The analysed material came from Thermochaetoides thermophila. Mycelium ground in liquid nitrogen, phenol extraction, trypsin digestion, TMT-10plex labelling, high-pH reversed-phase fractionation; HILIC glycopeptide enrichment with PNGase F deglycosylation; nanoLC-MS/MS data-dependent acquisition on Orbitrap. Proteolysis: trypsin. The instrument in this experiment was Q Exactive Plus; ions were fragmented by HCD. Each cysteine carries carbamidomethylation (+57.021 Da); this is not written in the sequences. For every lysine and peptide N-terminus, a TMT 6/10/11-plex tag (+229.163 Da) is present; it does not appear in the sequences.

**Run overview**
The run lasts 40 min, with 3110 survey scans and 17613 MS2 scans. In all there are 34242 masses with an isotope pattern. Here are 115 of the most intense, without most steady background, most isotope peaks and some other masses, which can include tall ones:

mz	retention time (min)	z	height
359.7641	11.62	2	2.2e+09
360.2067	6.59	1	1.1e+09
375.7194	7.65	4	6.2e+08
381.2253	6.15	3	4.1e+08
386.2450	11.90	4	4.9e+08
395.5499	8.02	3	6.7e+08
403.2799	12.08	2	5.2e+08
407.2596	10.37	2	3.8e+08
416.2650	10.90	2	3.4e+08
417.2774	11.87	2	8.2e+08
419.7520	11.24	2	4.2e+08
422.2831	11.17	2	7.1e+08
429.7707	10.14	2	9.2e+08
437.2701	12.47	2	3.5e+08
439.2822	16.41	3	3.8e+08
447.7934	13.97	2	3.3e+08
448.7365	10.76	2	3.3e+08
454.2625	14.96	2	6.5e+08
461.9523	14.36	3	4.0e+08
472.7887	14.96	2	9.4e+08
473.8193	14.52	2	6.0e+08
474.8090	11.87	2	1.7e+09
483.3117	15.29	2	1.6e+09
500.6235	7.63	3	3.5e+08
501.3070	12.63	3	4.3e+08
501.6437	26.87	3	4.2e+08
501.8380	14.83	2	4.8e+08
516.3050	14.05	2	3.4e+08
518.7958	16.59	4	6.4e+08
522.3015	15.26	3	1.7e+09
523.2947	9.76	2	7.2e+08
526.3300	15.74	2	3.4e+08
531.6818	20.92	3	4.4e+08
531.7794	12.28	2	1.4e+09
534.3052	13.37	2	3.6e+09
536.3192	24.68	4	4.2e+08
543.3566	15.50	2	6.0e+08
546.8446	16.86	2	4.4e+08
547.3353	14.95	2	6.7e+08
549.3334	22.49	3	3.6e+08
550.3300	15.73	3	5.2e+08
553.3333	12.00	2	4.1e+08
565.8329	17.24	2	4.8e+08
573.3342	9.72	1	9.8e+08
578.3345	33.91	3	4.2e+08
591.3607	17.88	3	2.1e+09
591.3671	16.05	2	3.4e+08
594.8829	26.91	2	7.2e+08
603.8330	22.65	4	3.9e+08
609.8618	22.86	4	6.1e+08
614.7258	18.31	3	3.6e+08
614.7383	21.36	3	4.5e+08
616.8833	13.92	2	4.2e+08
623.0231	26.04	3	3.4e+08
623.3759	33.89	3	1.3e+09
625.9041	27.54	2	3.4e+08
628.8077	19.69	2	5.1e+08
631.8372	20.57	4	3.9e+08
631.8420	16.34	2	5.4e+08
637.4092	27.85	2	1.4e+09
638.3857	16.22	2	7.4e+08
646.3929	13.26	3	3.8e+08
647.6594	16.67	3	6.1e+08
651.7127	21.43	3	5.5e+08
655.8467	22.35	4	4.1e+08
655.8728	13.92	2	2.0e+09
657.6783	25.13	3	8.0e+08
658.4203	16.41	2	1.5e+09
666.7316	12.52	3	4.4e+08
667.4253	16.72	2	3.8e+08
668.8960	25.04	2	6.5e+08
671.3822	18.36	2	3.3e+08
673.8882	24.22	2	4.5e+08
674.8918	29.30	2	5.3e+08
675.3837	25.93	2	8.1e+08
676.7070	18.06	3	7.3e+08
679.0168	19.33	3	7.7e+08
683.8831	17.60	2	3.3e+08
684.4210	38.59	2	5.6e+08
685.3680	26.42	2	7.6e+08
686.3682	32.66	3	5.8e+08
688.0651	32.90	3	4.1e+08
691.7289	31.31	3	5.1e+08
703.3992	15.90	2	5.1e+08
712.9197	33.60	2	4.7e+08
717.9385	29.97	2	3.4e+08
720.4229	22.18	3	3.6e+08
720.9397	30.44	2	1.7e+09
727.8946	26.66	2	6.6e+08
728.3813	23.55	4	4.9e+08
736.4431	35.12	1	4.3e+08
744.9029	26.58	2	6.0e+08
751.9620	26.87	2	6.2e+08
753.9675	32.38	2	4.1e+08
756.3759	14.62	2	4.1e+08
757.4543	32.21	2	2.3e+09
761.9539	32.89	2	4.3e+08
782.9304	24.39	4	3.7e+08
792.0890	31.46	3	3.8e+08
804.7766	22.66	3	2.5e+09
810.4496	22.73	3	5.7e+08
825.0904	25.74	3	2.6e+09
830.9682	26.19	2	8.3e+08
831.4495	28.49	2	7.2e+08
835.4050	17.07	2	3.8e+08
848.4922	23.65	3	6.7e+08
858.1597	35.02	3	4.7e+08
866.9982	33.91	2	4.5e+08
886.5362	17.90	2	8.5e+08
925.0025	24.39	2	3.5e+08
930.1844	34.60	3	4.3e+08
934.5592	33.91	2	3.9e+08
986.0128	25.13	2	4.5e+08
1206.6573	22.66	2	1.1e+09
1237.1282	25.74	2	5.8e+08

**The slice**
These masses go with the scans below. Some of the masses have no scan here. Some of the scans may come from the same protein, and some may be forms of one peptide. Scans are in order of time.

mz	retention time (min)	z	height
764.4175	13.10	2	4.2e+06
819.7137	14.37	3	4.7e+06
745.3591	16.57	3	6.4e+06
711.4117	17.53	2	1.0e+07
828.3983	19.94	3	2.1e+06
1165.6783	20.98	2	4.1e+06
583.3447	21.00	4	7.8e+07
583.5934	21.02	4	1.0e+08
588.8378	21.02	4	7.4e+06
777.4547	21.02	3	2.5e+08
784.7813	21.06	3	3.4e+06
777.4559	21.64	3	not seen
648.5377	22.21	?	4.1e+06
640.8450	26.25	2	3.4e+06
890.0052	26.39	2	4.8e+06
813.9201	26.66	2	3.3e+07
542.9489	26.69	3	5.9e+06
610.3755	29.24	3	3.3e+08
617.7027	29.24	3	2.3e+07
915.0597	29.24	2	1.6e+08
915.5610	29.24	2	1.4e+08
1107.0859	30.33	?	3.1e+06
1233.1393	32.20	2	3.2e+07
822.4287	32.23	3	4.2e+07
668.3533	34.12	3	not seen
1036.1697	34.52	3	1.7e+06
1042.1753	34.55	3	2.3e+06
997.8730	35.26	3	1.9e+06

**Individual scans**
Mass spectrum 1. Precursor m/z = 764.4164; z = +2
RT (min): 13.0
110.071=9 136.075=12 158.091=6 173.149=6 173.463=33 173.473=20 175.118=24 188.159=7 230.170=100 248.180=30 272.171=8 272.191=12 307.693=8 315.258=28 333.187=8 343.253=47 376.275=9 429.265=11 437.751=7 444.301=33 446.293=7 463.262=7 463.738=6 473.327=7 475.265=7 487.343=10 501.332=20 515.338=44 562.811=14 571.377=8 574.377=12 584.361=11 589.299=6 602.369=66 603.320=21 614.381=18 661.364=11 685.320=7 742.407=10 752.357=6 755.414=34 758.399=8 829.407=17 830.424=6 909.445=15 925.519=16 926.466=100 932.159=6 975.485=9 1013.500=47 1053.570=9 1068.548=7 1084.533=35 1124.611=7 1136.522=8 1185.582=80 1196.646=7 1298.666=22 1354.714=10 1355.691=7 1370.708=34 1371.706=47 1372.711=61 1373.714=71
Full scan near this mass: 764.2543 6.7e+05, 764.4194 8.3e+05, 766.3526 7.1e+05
Assignments: 158.091 [y1-NH3], 175.118 [y1], 230.170 [tag ion], 315.258 [a1], 333.187 [y3], 343.253 [b1], 444.301 [b2], 463.738 [y9++], 475.265 [y5], 487.343 [a3], 515.338 [b3], 574.377 [a4], 584.361 [b4-H2O], 602.369 [b4], 603.320 [y6], 755.414 [parent-H2O++], 829.407 [y8], 909.445 [y9-NH3], 925.519 [b7], 926.466 [y9], 1013.500 [y10], 1053.570 [b8], 1084.533 [y11], 1124.611 [b9], 1185.582 [y12]
Candidate: LTASPPEQAAASR (99%)
From: Ubiquitin-protein ligase-like protein (CTHT_0054870, G0SBU9, Chaetomium thermophilum)

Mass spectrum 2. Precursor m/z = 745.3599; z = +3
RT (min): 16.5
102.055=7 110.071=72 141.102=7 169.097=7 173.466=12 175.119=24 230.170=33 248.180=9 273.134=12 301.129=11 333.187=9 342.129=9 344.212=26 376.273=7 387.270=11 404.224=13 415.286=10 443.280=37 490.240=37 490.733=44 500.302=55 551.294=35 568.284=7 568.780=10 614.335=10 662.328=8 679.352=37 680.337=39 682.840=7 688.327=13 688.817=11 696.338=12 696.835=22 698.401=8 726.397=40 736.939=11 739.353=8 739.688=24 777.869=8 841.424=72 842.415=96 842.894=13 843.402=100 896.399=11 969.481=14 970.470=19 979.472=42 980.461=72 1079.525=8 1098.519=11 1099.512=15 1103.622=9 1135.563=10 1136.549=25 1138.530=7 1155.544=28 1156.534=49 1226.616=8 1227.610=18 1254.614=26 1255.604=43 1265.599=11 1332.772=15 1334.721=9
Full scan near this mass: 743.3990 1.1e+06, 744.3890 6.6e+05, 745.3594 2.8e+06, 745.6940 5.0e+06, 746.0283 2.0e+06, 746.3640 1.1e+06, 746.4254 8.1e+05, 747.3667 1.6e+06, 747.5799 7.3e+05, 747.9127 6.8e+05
Assignments: 102.055 [Imm-E], 110.071 [Imm-H], 175.119 [y1], 230.170 [tag ion], 273.134 [int. HY-CO], 301.129 [int. HY], 333.187 [y3], 342.129 [int. PED], 344.212 [b1], 404.224 [y4], 415.286 [a2], 443.280 [b2], 490.733 [y8++], 500.302 [b3], 551.294 [y5], 568.780 [y10++], 662.328 [y6-H2O], 680.337 [y6], 688.327 [y12-H2O++], 688.817 [y12-NH3++], 696.338 [b11++], 698.401 [a5], 726.397 [b5], 739.353 [parent-H2O+++], 739.688 [parent-NH3+++], 777.869 [b12++], 841.424 [b6], 843.402 [y7], 896.399 [y16++], 969.481 [b7], 980.461 [y8], 1079.525 [y9], 1098.519 [b8], 1136.549 [y10], 1138.530 [b9-NH3], 1155.544 [b9], 1226.616 [a10], 1254.614 [b10], 1265.599 [y11]
Candidate: NVGPEDQEGVHYQ(deam)FAGTR (70%); or NVGPEDQEGVHYQFAGTR selected as M+1 (20%)
From: nitric oxide dioxygenase (CTHT_0019520, G0S336, Chaetomium thermophilum)

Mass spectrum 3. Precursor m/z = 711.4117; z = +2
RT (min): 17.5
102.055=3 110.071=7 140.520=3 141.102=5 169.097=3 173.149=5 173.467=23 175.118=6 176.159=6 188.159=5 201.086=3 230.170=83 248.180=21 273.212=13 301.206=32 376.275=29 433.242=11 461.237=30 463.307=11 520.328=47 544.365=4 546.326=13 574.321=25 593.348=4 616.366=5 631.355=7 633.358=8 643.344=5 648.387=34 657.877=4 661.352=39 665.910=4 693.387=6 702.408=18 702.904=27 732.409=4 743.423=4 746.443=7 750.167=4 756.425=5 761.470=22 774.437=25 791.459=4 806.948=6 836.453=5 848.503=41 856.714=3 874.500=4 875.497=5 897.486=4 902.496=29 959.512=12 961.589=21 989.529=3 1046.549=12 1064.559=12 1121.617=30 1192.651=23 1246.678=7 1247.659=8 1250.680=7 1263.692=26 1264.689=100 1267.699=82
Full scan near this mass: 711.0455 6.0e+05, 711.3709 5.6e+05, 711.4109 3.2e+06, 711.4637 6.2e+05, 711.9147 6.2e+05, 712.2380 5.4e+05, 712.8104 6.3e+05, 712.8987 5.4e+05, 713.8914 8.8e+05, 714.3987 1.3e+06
Assignments: 230.170 [tag ion], 273.212 [a1], 301.206 [b1], 376.275 [y1], 433.242 [a2], 461.237 [b2], 463.307 [y2], 520.328 [y3], 546.326 [a3], 574.321 [b3], 631.355 [y4-NH3], 633.358 [a4], 643.344 [b4-H2O], 648.387 [y4], 661.352 [b4], 702.408 [parent-H2O++], 702.904 [parent-NH3++], 746.443 [a5], 756.425 [b5-H2O], 761.470 [y5], 774.437 [b5], 848.503 [y6], 874.500 [a6], 902.496 [b6], 959.512 [b7], 961.589 [y7], 1046.549 [b8], 1121.617 [y8]
Candidate: ACLSLQGSK (99%)
From: SH3 domain-containing protein (CTHT_0034660, G0S6E8, Chaetomium thermophilum)

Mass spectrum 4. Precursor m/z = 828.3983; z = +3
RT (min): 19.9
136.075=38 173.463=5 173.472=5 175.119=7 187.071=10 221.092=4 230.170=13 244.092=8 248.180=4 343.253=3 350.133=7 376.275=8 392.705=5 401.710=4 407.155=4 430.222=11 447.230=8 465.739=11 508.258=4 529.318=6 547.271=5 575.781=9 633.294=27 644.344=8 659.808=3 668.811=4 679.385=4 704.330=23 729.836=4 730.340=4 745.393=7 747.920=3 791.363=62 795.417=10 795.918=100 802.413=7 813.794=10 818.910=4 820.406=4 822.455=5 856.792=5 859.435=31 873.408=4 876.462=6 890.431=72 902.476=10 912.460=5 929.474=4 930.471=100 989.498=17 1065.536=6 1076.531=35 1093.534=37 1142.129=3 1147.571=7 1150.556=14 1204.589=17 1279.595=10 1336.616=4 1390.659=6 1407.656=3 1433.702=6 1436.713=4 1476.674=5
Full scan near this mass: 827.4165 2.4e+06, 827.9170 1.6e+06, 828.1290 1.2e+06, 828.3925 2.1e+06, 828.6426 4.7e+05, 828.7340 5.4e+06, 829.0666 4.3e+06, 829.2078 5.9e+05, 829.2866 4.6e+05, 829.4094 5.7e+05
Assignments: 136.075 [Imm-Y], 175.119 [y1], 187.071 [int. AD], 221.092 [int. YG], 230.170 [tag ion], 244.092 [int. EN], 343.253 [b1], 350.133 [int. YGE], 407.155 [int. YGEG], 447.230 [y4], 529.318 [b3], 633.294 [y6], 644.344 [b4], 704.330 [y7], 745.393 [b5], 791.363 [y8], 802.413 [b6], 859.435 [b7], 873.408 [y9-NH3], 890.431 [y9], 902.476 [a8], 912.460 [b8-H2O], 930.471 [b8], 989.498 [y10], 1065.536 [a9], 1076.531 [y11], 1093.534 [b9], 1147.571 [y12], 1150.556 [b10], 1204.589 [y13], 1279.595 [b11], 1336.616 [b12], 1390.659 [y15], 1407.656 [b13], 1476.674 [b14-H2O]
Candidate: IADDTGGAYGEGASVVSAGENSAR (99%)
From: Ubiquitin-protein ligase-like protein (CTHT_0054870, G0SBU9, Chaetomium thermophilum)

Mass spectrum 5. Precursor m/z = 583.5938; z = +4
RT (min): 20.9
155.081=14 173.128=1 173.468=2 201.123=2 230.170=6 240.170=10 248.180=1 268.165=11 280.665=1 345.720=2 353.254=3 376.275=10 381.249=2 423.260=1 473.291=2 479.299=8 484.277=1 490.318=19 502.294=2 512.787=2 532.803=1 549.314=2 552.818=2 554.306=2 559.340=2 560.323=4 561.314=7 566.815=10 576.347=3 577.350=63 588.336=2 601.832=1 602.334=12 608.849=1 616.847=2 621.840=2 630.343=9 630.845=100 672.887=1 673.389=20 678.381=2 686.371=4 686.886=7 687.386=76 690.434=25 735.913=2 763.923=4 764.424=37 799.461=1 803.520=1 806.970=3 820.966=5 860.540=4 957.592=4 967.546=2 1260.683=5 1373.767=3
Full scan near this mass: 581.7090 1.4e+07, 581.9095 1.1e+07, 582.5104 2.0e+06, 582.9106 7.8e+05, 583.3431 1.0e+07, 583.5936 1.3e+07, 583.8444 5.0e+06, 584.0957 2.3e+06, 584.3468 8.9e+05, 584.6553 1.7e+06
Assignments: 155.081 [int. PG], 173.128 [int. IS-CO], 201.123 [int. IS], 230.170 [tag ion], 268.165 [int. GIP], 280.665 [y3-NH3++], 345.720 [y4++], 376.275 [y1], 381.249 [int. IPGI], 423.260 [b3++], 473.291 [y2-NH3], 479.299 [y7++], 490.318 [y2], 502.294 [b5++], 559.340 [y3-H2O], 560.323 [y3-NH3], 566.815 [b6++], 577.350 [y3], 602.334 [b7++], 621.840 [b8-H2O++], 630.845 [b8++], 678.381 [b9-H2O++], 687.386 [b9++], 690.434 [y4], 735.913 [b10++], 764.424 [b11++], 803.520 [y5], 820.966 [b12++], 860.540 [y6], 957.592 [y7], 1260.683 [b8], 1373.767 [b9]
Candidate: KEEGTEAGIPGIISNK selected as M+1 (99%)
From: nitric oxide dioxygenase (CTHT_0019520, G0S336, Chaetomium thermophilum)

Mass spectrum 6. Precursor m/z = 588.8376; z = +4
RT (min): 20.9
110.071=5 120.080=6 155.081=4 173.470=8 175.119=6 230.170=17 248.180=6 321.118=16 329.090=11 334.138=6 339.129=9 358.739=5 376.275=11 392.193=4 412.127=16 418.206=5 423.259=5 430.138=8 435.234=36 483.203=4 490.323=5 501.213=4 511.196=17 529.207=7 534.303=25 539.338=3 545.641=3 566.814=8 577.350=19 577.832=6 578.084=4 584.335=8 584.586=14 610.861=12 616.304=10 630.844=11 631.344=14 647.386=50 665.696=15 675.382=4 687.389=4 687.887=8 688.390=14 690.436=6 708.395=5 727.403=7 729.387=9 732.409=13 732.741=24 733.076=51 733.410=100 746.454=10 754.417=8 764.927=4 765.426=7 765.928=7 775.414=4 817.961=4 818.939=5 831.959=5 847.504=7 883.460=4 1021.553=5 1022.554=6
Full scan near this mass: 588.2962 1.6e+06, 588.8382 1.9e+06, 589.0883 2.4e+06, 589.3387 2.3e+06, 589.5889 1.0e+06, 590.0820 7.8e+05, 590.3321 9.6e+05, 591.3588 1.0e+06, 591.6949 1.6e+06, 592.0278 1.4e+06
Assignments: -
Candidate: no peptide assigned

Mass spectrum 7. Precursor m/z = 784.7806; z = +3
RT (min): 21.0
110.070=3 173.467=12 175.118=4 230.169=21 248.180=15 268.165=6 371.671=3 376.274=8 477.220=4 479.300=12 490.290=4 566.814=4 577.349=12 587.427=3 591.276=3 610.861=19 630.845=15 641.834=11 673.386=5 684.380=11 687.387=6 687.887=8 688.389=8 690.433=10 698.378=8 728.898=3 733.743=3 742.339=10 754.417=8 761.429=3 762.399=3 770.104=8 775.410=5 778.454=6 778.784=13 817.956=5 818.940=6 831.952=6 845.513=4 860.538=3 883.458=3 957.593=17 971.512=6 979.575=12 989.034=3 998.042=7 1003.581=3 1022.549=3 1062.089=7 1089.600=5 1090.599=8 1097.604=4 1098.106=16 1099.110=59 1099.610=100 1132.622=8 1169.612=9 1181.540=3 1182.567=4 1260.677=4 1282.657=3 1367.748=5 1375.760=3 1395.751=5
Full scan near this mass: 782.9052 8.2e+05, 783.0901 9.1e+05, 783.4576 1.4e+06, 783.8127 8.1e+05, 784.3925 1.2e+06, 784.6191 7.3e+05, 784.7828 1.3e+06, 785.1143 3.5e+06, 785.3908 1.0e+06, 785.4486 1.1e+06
Assignments: -
Candidate: no peptide assigned

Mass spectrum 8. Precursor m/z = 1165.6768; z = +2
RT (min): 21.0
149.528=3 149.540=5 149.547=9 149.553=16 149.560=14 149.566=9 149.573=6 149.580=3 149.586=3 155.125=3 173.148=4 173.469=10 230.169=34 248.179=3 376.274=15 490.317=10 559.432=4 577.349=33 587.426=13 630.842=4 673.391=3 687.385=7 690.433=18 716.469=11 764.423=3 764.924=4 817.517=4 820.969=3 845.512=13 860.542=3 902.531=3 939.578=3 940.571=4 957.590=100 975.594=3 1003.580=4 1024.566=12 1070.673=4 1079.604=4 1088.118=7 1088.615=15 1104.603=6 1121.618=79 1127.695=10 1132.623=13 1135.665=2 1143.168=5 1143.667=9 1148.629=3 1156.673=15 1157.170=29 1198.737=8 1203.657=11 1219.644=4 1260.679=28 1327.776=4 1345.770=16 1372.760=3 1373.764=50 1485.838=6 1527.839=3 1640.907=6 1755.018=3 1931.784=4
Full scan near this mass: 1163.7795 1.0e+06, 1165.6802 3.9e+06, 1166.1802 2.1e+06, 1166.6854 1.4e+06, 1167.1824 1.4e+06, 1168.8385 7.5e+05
Assignments: 230.169 [tag ion], 376.274 [y1], 490.317 [y2], 559.432 [a1], 577.349 [y3], 587.426 [b1], 630.842 [b8++], 687.385 [b9++], 690.433 [y4], 716.469 [b2], 764.423 [b11++], 764.924 [b11++ iso1], 817.517 [a3], 820.969 [b12++], 845.512 [b3], 860.542 [y6], 902.531 [b4], 939.578 [y7-H2O], 940.571 [y7-NH3], 957.590 [y7], 1003.580 [b5], 1070.673 [y8], 1127.695 [y9], 1132.623 [b6], 1156.673 [parent-H2O++], 1157.170 [parent-NH3++], 1198.737 [y10], 1203.657 [b7], 1260.679 [b8], 1327.776 [y11], 1345.770 [a9], 1373.764 [b9], 1485.838 [y13], 1527.839 [b11], 1640.907 [b12]
Candidate: KEEGTEAGIPGIISNK (99%)
From: nitric oxide dioxygenase (CTHT_0019520, G0S336, Chaetomium thermophilum)

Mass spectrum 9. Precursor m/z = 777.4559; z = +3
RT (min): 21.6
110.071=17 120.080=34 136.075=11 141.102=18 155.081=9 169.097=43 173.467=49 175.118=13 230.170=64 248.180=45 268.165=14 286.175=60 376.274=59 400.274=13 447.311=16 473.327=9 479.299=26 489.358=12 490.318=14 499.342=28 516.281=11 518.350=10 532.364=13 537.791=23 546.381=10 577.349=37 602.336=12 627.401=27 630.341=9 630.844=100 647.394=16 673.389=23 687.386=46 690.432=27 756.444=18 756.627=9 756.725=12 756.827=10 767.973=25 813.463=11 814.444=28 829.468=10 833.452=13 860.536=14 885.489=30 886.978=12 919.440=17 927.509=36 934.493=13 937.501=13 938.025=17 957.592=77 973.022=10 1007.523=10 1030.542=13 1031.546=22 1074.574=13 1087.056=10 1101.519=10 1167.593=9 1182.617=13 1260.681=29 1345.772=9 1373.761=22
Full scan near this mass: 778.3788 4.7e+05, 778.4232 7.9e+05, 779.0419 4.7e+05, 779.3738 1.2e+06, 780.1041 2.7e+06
Same neutral mass as scan 8, at another charge. Shared peaks include that scan's b9, b9++, y1, y2, y3, y4, y6 and y7.
Assignments: 230.170 [tag ion], 268.165 [int. GIP], 376.274 [y1], 479.299 [y7++], 490.318 [y2], 577.349 [y3], 602.336 [b7++], 630.844 [b8++], 687.386 [b9++], 690.432 [y4], 860.536 [y6], 957.592 [y7], 1260.681 [b8], 1345.772 [a9], 1373.761 [b9]
Candidate: KEEGTEAGIPGIISNK (99%)
From: nitric oxide dioxygenase (CTHT_0019520, G0S336, Chaetomium thermophilum)

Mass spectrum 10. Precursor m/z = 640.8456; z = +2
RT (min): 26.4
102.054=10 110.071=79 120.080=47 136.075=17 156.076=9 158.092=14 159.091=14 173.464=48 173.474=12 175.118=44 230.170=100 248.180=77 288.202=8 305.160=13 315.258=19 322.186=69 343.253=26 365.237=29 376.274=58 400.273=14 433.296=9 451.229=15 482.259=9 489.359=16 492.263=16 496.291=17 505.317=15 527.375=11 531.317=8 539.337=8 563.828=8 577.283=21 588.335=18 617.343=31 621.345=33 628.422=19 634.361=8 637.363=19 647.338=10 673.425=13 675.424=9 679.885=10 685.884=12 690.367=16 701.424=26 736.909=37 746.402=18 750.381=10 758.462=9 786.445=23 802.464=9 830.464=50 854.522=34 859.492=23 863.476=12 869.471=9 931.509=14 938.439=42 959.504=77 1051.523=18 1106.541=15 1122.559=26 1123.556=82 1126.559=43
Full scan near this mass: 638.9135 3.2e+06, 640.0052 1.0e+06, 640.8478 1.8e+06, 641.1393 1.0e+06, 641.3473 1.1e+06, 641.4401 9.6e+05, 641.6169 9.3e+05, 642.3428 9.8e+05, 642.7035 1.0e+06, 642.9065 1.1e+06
Assignments: 102.054 [Imm-E], 120.080 [Imm-F], 158.092 [y1-NH3], 175.118 [y1], 230.170 [tag ion], 305.160 [y2-NH3], 315.258 [a1], 322.186 [y2], 343.253 [b1], 400.273 [b2], 451.229 [y3], 531.317 [b3], 588.335 [b4], 673.425 [a5], 701.424 [b5], 750.381 [y6], 802.464 [a6], 830.464 [b6], 931.509 [a7], 938.439 [y8], 959.504 [b7]
Candidate: LGMGIEEFR (99%)
From: C3H1-type domain-containing protein (CTHT_0018920, G0S2Y3, Chaetomium thermophilum)

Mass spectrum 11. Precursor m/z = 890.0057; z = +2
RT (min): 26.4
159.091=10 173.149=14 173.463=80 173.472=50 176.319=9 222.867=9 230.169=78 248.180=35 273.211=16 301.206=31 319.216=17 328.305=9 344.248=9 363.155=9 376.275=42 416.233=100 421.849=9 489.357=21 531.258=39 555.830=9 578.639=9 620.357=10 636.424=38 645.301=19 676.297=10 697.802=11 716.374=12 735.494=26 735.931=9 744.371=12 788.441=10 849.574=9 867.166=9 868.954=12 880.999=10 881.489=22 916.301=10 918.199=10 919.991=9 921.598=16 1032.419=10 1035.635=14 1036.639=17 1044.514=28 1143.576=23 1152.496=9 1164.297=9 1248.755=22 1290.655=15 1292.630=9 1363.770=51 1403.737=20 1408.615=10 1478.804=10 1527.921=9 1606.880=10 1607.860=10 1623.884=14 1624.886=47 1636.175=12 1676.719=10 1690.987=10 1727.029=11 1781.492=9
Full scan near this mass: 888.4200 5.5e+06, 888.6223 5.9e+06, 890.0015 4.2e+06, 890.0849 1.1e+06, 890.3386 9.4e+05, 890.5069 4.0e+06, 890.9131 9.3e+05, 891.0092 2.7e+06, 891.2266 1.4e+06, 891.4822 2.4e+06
Assignments: 230.169 [tag ion], 273.211 [a1], 301.206 [b1], 376.275 [y1], 416.233 [b2], 489.357 [y2], 531.258 [b3], 636.424 [y3], 645.301 [b4], 716.374 [a5], 735.494 [y4], 744.371 [b5], 880.999 [parent-H2O++], 881.489 [parent-NH3++], 921.598 [y6], 1035.635 [y7], 1036.639 [y7 iso1], 1044.514 [b8], 1143.576 [b9], 1248.755 [y9], 1290.655 [b10], 1363.770 [y10], 1403.737 [b11], 1478.804 [y11]
Candidate: AN(deam)DNVNSVVFLK (99%)
From: nitric oxide dioxygenase (CTHT_0019520, G0S336, Chaetomium thermophilum)

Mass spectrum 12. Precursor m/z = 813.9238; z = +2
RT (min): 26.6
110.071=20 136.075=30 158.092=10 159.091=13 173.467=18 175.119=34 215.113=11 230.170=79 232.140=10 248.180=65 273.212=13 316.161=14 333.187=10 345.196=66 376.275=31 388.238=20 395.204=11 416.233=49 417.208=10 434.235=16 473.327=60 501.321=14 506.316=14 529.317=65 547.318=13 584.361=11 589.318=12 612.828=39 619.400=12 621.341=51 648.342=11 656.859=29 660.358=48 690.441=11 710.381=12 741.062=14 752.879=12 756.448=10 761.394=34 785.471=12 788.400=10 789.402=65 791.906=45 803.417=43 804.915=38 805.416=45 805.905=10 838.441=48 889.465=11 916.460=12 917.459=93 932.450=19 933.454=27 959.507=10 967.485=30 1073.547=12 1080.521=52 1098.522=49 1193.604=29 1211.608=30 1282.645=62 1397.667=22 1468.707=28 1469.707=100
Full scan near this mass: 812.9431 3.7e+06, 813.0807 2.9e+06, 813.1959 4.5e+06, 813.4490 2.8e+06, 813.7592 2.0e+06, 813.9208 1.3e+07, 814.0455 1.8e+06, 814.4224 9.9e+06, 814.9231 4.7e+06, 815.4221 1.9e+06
Assignments: 136.075 [Imm-Y], 158.092 [y1-NH3], 175.119 [y1], 215.113 [y2-NH3], 230.170 [tag ion], 232.140 [y2], 316.161 [y3-NH3], 333.187 [y3], 345.196 [b1], 388.238 [a2], 416.233 [b2], 417.208 [y4-NH3], 434.235 [y4], 501.321 [a3], 529.317 [b3], 547.318 [y5], 660.358 [b4], 710.381 [y6], 789.402 [b5], 804.915 [parent-H2O++], 805.416 [parent-H2O++ iso1], 838.441 [y7], 889.465 [a6], 917.459 [b6], 967.485 [y8], 1080.521 [b7], 1098.522 [y9], 1193.604 [b8], 1211.608 [y10], 1282.645 [y11]
Candidate: DALMEQYLTTGR (99%)
From: Acyltransferase-like protein (CTHT_0068560, G0SH37, Chaetomium thermophilum)

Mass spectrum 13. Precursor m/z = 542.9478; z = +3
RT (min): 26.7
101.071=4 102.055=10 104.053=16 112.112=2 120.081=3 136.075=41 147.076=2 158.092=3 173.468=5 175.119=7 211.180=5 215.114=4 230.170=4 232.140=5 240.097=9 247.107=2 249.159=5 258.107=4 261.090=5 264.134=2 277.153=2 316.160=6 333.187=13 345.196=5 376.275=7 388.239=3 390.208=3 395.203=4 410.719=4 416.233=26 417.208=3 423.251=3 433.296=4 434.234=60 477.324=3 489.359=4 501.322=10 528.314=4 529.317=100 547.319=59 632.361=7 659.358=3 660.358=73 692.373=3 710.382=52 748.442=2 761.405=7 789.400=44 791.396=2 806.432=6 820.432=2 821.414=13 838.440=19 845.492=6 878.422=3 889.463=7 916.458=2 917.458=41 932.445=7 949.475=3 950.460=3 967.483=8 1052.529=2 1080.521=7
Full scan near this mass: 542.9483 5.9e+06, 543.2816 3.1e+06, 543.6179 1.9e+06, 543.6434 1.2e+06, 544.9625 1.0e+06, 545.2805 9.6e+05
Same neutral mass as scan 12, at another charge and at about the same time. Recurring here: that scan's y1, y2, y3, y4, y5, y6, y7 and y8.
Assignments: 101.071 [Imm-Q], 102.055 [Imm-E], 104.053 [Imm-M], 136.075 [Imm-Y], 158.092 [y1-NH3], 175.119 [y1], 215.114 [y2-NH3], 230.170 [tag ion], 232.140 [y2], 240.097 [int. EQ-H2O], 249.159 [int. YL-CO], 258.107 [int. EQ], 261.090 [int. ME], 277.153 [int. YL], 316.160 [y3-NH3], 333.187 [y3], 345.196 [b1], 388.239 [a2], 410.719 [y7-H2O++], 416.233 [b2], 417.208 [y4-NH3], 434.234 [y4], 501.322 [a3], 529.317 [b3], 547.319 [y5], 632.361 [a4], 660.358 [b4], 692.373 [y6-H2O], 710.382 [y6], 761.405 [a5], 789.400 [b5], 820.432 [y7-H2O], 821.414 [y7-NH3], 838.440 [y7], 889.463 [a6], 917.458 [b6], 949.475 [y8-H2O], 950.460 [y8-NH3], 967.483 [y8], 1052.529 [a7], 1080.521 [b7]
Candidate: DALMEQYLTTGR (99%)
From: Acyltransferase-like protein (CTHT_0068560, G0SH37, Chaetomium thermophilum)

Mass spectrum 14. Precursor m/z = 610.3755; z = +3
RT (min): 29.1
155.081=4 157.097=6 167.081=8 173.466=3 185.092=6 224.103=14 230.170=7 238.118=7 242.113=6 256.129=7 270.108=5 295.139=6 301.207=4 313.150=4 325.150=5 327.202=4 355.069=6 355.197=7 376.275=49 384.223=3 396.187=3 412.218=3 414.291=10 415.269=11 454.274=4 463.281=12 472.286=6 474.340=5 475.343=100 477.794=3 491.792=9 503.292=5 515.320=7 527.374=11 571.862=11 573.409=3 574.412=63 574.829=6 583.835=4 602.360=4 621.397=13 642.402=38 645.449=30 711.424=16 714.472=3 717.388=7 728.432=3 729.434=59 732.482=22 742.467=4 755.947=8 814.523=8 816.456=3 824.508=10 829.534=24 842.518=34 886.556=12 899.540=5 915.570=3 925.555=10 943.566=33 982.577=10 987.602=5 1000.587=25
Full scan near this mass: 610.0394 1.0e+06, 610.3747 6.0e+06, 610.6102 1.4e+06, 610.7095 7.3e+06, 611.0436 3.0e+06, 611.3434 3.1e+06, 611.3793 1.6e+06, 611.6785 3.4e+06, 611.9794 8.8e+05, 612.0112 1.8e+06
Assignments: 155.081 [int. GP], 157.097 [int. PS-CO], 167.081 [int. PS-H2O], 185.092 [int. PS], 224.103 [int. GPS-H2O], 230.170 [tag ion], 238.118 [int. TGP-H2O], 242.113 [int. GPS], 256.129 [int. TGP], 301.207 [b1], 313.150 [int. GPSA], 355.197 [int. PSAV], 376.275 [y1], 414.291 [b2], 415.269 [y6++], 475.343 [y2], 527.374 [b3], 574.412 [y3], 642.402 [b4], 645.449 [y4], 711.424 [b5-H2O], 714.472 [y5-H2O], 729.434 [b5], 732.482 [y5], 814.523 [a6], 824.508 [b6-H2O], 829.534 [y6], 842.518 [b6], 886.556 [y7], 915.570 [a7], 925.555 [b7-H2O], 943.566 [b7], 982.577 [b8-H2O], 987.602 [y8], 1000.587 [b8]
Candidate: AILDSLTGPSAVVK (99%)
From: nitric oxide dioxygenase (CTHT_0019520, G0S336, Chaetomium thermophilum)

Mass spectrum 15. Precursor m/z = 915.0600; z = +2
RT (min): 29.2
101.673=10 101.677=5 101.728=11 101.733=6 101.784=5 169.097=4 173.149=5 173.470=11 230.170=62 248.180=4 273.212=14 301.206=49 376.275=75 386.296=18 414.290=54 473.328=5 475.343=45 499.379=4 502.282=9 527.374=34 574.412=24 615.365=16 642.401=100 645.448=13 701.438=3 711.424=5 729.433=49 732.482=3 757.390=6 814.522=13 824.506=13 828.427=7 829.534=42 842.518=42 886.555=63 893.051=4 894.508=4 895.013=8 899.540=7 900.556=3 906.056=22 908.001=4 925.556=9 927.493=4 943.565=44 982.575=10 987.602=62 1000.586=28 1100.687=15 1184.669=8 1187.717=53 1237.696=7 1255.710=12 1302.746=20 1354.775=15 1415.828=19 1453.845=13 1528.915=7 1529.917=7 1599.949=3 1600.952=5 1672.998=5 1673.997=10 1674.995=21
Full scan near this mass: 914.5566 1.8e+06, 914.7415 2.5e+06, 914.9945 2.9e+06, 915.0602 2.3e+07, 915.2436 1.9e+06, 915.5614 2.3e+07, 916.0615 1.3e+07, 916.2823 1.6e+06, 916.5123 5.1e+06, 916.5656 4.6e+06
The same neutral mass as scan 14, at another charge and at about the same time. Recurring here: scan 14's y1, y2, y3, y4, y5, y6, y7 and y8.
Assignments: 230.170 [tag ion], 273.212 [a1], 301.206 [b1], 376.275 [y1], 386.296 [a2], 414.290 [b2], 475.343 [y2], 499.379 [a3], 527.374 [b3], 574.412 [y3], 642.401 [b4], 645.448 [y4], 701.438 [a5], 711.424 [b5-H2O], 729.433 [b5], 732.482 [y5], 814.522 [a6], 824.506 [b6-H2O], 829.534 [y6], 842.518 [b6], 886.555 [y7], 906.056 [parent-H2O++], 925.556 [b7-H2O], 943.565 [b7], 982.575 [b8-H2O], 987.602 [y8], 1000.586 [b8], 1100.687 [y9], 1184.669 [b10], 1187.717 [y10], 1237.696 [b11-H2O], 1255.710 [b11], 1302.746 [y11], 1354.775 [b12], 1415.828 [y12], 1453.845 [b13], 1528.915 [y13], 1529.917 [y13 iso1]
Candidate: AILDSLTGPSAVVK (99%)
From: nitric oxide dioxygenase (CTHT_0019520, G0S336, Chaetomium thermophilum)

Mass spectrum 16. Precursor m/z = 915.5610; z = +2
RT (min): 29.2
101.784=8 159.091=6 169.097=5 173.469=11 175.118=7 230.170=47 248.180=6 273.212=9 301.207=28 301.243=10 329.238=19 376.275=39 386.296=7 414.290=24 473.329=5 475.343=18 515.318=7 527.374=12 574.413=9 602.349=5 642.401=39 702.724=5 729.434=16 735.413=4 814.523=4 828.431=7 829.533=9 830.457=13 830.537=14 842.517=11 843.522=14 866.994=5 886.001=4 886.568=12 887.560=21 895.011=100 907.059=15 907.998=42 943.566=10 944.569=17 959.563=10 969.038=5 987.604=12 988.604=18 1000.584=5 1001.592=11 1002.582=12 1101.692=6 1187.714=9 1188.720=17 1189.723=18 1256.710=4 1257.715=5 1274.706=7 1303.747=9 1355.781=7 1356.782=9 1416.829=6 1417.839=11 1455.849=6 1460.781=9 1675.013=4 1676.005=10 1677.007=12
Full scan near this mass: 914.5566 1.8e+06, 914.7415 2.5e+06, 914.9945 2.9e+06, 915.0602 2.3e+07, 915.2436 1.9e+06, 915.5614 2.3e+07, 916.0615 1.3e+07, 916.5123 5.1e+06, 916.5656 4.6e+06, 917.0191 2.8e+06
Assignments: 230.170 [tag ion], 273.212 [a1], 301.207 [b1], 376.275 [y1], 386.296 [a2], 414.290 [b2], 475.343 [y2], 527.374 [b3], 574.413 [y3], 642.401 [b4], 729.434 [b5], 814.523 [a6], 829.533 [y6], 830.537 [y6 iso1], 842.517 [b6], 843.522 [b6 iso1], 943.566 [b7], 944.569 [b7 iso1], 987.604 [y8], 988.604 [y8 iso1], 1000.584 [b8], 1001.592 [b8 iso1], 1187.714 [y10], 1188.720 [y10 iso1], 1189.723 [y10 iso2]
Candidate: AILDSLTGPSAVVK selected as M+1 (99%)
From: nitric oxide dioxygenase (CTHT_0019520, G0S336, Chaetomium thermophilum)

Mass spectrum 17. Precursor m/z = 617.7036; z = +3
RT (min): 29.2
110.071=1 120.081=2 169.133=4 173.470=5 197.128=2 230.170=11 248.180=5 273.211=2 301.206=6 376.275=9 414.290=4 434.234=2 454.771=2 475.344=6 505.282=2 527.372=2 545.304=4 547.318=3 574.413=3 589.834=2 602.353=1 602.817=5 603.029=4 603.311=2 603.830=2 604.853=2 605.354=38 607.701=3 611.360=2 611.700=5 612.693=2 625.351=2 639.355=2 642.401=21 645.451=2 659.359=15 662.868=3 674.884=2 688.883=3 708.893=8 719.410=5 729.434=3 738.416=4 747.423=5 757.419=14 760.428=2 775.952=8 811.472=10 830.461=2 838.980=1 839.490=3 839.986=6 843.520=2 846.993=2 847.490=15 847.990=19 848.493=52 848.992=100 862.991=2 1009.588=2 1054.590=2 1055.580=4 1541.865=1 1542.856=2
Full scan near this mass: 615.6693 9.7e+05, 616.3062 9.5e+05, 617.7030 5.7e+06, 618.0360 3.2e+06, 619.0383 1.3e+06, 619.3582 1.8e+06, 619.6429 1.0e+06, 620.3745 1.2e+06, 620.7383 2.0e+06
Assignments: -
Candidate: no peptide assigned

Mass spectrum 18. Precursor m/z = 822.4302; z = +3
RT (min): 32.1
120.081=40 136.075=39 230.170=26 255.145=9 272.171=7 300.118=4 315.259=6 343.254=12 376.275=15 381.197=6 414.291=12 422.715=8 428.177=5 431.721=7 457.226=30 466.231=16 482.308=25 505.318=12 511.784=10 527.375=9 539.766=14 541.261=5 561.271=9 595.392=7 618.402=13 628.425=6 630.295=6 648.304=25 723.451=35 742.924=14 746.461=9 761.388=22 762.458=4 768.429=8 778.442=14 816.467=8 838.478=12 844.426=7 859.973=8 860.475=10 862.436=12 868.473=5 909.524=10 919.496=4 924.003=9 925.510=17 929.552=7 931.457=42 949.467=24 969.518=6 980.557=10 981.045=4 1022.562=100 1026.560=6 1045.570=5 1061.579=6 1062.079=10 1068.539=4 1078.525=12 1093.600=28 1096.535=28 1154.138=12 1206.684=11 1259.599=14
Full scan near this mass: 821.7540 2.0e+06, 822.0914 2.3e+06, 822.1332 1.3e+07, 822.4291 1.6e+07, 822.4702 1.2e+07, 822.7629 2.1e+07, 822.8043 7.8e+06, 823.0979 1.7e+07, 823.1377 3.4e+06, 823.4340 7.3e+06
Assignments: 120.081 [Imm-F], 136.075 [Imm-Y], 230.170 [tag ion], 255.145 [y2-NH3], 272.171 [y2], 300.118 [int. PSD], 428.177 [int. PSDGA], 482.308 [y4], 511.784 [y10++], 541.261 [int. PSDGAL], 561.271 [b3], 595.392 [y5], 630.295 [b4-H2O], 648.304 [b4], 723.451 [y7], 761.388 [b5], 838.478 [y8], 844.426 [b6-H2O], 862.436 [b6], 925.510 [y9], 931.457 [b7-H2O], 949.467 [b7], 1022.562 [y10], 1068.539 [a8], 1078.525 [b8-H2O], 1093.600 [y11], 1096.535 [b8], 1206.684 [y12], 1259.599 [b9]
Candidate: ESDSITSFYLAPSDGALPLPR (99%)
From: nitric oxide dioxygenase (CTHT_0019520, G0S336, Chaetomium thermophilum)

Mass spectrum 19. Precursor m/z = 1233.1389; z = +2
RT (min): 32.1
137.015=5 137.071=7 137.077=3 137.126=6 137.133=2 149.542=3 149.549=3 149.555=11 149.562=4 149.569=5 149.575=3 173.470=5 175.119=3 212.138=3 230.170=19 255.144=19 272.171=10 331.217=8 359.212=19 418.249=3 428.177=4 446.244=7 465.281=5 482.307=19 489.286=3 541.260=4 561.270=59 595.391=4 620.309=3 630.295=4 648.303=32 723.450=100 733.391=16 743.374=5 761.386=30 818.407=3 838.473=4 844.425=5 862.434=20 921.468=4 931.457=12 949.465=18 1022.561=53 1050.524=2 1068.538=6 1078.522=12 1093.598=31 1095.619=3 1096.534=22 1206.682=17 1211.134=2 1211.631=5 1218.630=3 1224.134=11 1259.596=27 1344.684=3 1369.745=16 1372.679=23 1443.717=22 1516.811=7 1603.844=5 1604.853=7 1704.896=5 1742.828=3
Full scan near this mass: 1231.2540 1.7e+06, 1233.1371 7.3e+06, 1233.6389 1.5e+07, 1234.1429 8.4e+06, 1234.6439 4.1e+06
The same neutral mass as scan 18, at another charge and at about the same time. The peaks in common include that scan's y2, y4, y5, y7, y8, y10, y11 and y12.
Assignments: 175.119 [y1], 230.170 [tag ion], 255.144 [y2-NH3], 272.171 [y2], 331.217 [a1], 359.212 [b1], 418.249 [a2], 428.177 [int. PSDGA], 446.244 [b2], 465.281 [y4-NH3], 482.307 [y4], 541.260 [int. PSDGAL], 561.270 [b3], 595.391 [y5], 620.309 [a4], 630.295 [b4-H2O], 648.303 [b4], 723.450 [y7], 733.391 [a5], 743.374 [b5-H2O], 761.386 [b5], 838.473 [y8], 844.425 [b6-H2O], 862.434 [b6], 921.468 [a7], 931.457 [b7-H2O], 949.465 [b7], 1022.561 [y10], 1068.538 [a8], 1078.522 [b8-H2O], 1093.598 [y11], 1096.534 [b8], 1206.682 [y12], 1224.134 [parent-H2O++], 1259.596 [b9], 1344.684 [a10], 1369.745 [y13], 1372.679 [b10], 1443.717 [b11], 1516.811 [y14], 1603.844 [y15], 1604.853 [y15 iso1], 1704.896 [y16], 1742.828 [b14]
Candidate: ESDSITSFYLAPSDGALPLPR (99%)
From: nitric oxide dioxygenase (CTHT_0019520, G0S336, Chaetomium thermophilum)

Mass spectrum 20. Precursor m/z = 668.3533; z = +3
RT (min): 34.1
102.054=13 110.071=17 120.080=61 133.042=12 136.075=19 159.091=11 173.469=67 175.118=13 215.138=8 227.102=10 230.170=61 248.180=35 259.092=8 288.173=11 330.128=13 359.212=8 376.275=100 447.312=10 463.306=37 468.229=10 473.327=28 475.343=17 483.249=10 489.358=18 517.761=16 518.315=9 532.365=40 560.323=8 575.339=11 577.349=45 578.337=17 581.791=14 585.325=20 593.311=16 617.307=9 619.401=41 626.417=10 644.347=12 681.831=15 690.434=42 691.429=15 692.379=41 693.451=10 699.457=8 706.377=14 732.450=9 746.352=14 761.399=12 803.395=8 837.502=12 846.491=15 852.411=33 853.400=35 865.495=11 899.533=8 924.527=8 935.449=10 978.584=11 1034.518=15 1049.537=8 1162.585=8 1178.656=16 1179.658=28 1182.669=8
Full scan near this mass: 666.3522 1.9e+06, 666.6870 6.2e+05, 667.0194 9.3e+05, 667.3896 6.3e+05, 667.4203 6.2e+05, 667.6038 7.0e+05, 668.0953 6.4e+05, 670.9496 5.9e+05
Assignments: -
Candidate: none found

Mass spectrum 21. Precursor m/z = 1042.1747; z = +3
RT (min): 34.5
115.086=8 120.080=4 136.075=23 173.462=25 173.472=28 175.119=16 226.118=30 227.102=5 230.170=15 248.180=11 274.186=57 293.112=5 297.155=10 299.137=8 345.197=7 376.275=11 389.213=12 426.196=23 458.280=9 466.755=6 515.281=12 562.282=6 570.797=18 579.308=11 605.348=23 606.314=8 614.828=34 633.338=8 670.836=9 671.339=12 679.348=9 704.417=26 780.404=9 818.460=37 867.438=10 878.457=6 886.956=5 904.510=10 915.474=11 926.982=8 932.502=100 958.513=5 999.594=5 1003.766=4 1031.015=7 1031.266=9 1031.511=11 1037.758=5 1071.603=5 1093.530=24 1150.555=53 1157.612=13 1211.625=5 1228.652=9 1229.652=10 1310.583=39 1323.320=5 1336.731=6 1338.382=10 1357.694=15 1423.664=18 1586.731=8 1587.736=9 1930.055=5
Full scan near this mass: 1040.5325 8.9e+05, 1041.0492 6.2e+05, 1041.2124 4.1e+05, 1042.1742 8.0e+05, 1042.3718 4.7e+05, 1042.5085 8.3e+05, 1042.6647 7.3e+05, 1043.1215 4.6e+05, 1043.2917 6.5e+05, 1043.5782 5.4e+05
Assignments: 120.080 [Imm-F], 136.075 [Imm-Y], 175.119 [y1], 226.118 [int. PQ], 230.170 [tag ion], 274.186 [y2], 293.112 [int. EY], 297.155 [int. PQA], 345.197 [b1], 389.213 [y3], 426.196 [int. PQAE], 458.280 [b2], 605.348 [b3], 633.338 [y5], 704.417 [b4], 780.404 [y6], 818.460 [b5], 867.438 [y7], 904.510 [a6], 915.474 [b6-NH3], 932.502 [b6], 1157.612 [b8], 1211.625 [b9-NH3], 1228.652 [b9], 1229.652 [b9 iso1], 1357.694 [b10]
Candidate: DLFVNNPQAEYYICGP(ox)ESFMIDVR selected as M+2 (70%); or DLFVNNP(ox)QAEYYICGPESFMIDVR selected as M+2 (20%)
From: nitric oxide dioxygenase (CTHT_0019520, G0S336, Chaetomium thermophilum)

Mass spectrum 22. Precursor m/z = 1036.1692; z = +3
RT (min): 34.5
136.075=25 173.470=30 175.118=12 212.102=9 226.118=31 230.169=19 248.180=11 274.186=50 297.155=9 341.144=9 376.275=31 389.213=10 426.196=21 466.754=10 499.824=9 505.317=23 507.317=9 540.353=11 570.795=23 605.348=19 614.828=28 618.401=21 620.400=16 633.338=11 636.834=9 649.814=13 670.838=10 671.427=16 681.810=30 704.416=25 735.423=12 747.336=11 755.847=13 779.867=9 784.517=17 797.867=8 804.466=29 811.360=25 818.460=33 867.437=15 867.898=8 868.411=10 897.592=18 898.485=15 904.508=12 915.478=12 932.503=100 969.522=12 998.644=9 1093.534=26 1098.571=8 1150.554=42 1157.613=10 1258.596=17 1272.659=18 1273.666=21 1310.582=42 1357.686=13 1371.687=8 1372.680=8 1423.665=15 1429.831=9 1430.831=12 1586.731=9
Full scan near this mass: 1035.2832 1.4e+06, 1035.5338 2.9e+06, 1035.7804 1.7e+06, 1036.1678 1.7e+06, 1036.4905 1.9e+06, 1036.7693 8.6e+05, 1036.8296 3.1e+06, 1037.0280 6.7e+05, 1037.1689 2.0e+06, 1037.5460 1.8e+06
Assignments: 136.075 [Imm-Y], 175.118 [y1], 230.169 [tag ion], 274.186 [y2], 297.155 [int. PQA], 389.213 [y3], 426.196 [int. PQAE], 605.348 [b3], 633.338 [y5], 704.416 [b4], 818.460 [b5], 867.437 [y7], 904.508 [a6], 915.478 [b6-NH3], 932.503 [b6], 1093.534 [y9], 1150.554 [y10], 1157.613 [b8], 1310.582 [y11], 1357.686 [b10], 1423.665 [y12], 1586.731 [y13]
Candidate: DLFVNNPQAEYYICGPESFMIDVR (99%)
From: nitric oxide dioxygenase (CTHT_0019520, G0S336, Chaetomium thermophilum)

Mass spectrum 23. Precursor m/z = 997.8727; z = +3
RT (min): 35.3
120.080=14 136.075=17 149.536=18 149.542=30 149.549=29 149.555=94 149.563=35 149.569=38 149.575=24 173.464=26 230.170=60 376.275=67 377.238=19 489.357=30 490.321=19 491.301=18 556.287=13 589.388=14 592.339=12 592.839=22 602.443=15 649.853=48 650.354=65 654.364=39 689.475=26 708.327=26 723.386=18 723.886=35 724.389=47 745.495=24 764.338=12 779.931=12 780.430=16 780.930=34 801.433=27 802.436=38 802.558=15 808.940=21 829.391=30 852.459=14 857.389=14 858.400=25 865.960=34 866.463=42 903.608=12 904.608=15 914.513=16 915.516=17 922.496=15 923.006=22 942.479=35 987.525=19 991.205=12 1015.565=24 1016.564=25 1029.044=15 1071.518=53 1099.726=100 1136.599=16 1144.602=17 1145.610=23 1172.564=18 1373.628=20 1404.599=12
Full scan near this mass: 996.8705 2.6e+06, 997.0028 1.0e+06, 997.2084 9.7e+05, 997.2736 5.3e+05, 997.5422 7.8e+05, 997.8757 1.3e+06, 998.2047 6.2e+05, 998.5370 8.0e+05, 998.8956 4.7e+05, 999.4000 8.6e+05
Assignments: 136.075 [Imm-Y], 230.170 [tag ion], 376.275 [y1], 489.357 [y2], 602.443 [y3], 689.475 [y4], 802.558 [y5], 829.391 [b5], 903.608 [y6], 904.608 [y6 iso1], 942.479 [b6], 1071.518 [b7], 1099.726 [y8], 1172.564 [b8]
Candidate: YYDSALETNEEAYLPVTLSLLK selected as M+1 (99%)
From: Ubiquitin-protein ligase-like protein (CTHT_0054870, G0SBU9, Chaetomium thermophilum)

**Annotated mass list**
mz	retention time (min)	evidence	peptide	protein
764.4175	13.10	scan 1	LTASPPEQAAASR	Ubiquitin-protein ligase-like protein (G0SBU9)
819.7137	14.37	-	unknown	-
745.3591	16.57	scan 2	NVGPEDQEGVHYQ(deam)FAGTR (uncertain)	nitric oxide dioxygenase (G0S336)
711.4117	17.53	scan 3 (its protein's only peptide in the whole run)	ACLSLQGSK	SH3 domain-containing protein (G0S6E8) (rests on one peptide)
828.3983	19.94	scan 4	IADDTGGAYGEGASVVSAGENSAR	Ubiquitin-protein ligase-like protein (G0SBU9)
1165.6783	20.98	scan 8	KEEGTEAGIPGIISNK	nitric oxide dioxygenase (G0S336)
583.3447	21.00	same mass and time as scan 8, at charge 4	KEEGTEAGIPGIISNK	nitric oxide dioxygenase (G0S336)
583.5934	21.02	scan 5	KEEGTEAGIPGIISNK selected as M+1	nitric oxide dioxygenase (G0S336)
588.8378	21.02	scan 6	unknown	-
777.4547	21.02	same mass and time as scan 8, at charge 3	KEEGTEAGIPGIISNK	nitric oxide dioxygenase (G0S336)
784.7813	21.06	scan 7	unknown	-
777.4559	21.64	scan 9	KEEGTEAGIPGIISNK	nitric oxide dioxygenase (G0S336)
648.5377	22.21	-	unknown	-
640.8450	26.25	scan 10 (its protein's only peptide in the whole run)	LGMGIEEFR	C3H1-type domain-containing protein (G0S2Y3) (rests on one peptide)
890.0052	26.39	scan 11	AN(deam)DNVNSVVFLK	nitric oxide dioxygenase (G0S336)
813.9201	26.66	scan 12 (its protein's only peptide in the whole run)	DALMEQYLTTGR	Acyltransferase-like protein (G0SH37) (rests on one peptide)
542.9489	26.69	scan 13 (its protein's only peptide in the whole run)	DALMEQYLTTGR	Acyltransferase-like protein (G0SH37) (rests on one peptide)
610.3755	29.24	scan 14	AILDSLTGPSAVVK	nitric oxide dioxygenase (G0S336)
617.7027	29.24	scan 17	unknown	-
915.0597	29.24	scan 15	AILDSLTGPSAVVK	nitric oxide dioxygenase (G0S336)
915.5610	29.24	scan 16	AILDSLTGPSAVVK selected as M+1	nitric oxide dioxygenase (G0S336)
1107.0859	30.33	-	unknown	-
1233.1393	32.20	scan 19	ESDSITSFYLAPSDGALPLPR	nitric oxide dioxygenase (G0S336)
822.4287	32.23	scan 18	ESDSITSFYLAPSDGALPLPR	nitric oxide dioxygenase (G0S336)
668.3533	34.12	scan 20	unknown	-
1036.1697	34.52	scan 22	DLFVNNPQAEYYICGPESFMIDVR	nitric oxide dioxygenase (G0S336)
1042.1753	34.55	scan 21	DLFVNNPQAEYYICGP(ox)ESFMIDVR selected as M+2 (site uncertain)	nitric oxide dioxygenase (G0S336)
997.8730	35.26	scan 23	YYDSALETNEEAYLPVTLSLLK selected as M+1	Ubiquitin-protein ligase-like protein (G0SBU9)

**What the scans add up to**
- Scans 1, 4 and 23: 3 peptides of Ubiquitin-protein ligase-like protein (CTHT_0054870, G0SBU9, Chaetomium thermophilum). These scans cover residues 105-117, 269-292 and 662-683 of its 842 residues.
- Scans 2, 5, 8, 9, 11, 14, 15, 16, 18, 19, 21 and 22: 6 peptides of nitric oxide dioxygenase (CTHT_0019520, G0S336, Chaetomium thermophilum). These scans cover residues 166-186, 229-244, 292-305, 332-361 and 372-395 of its 421 residues.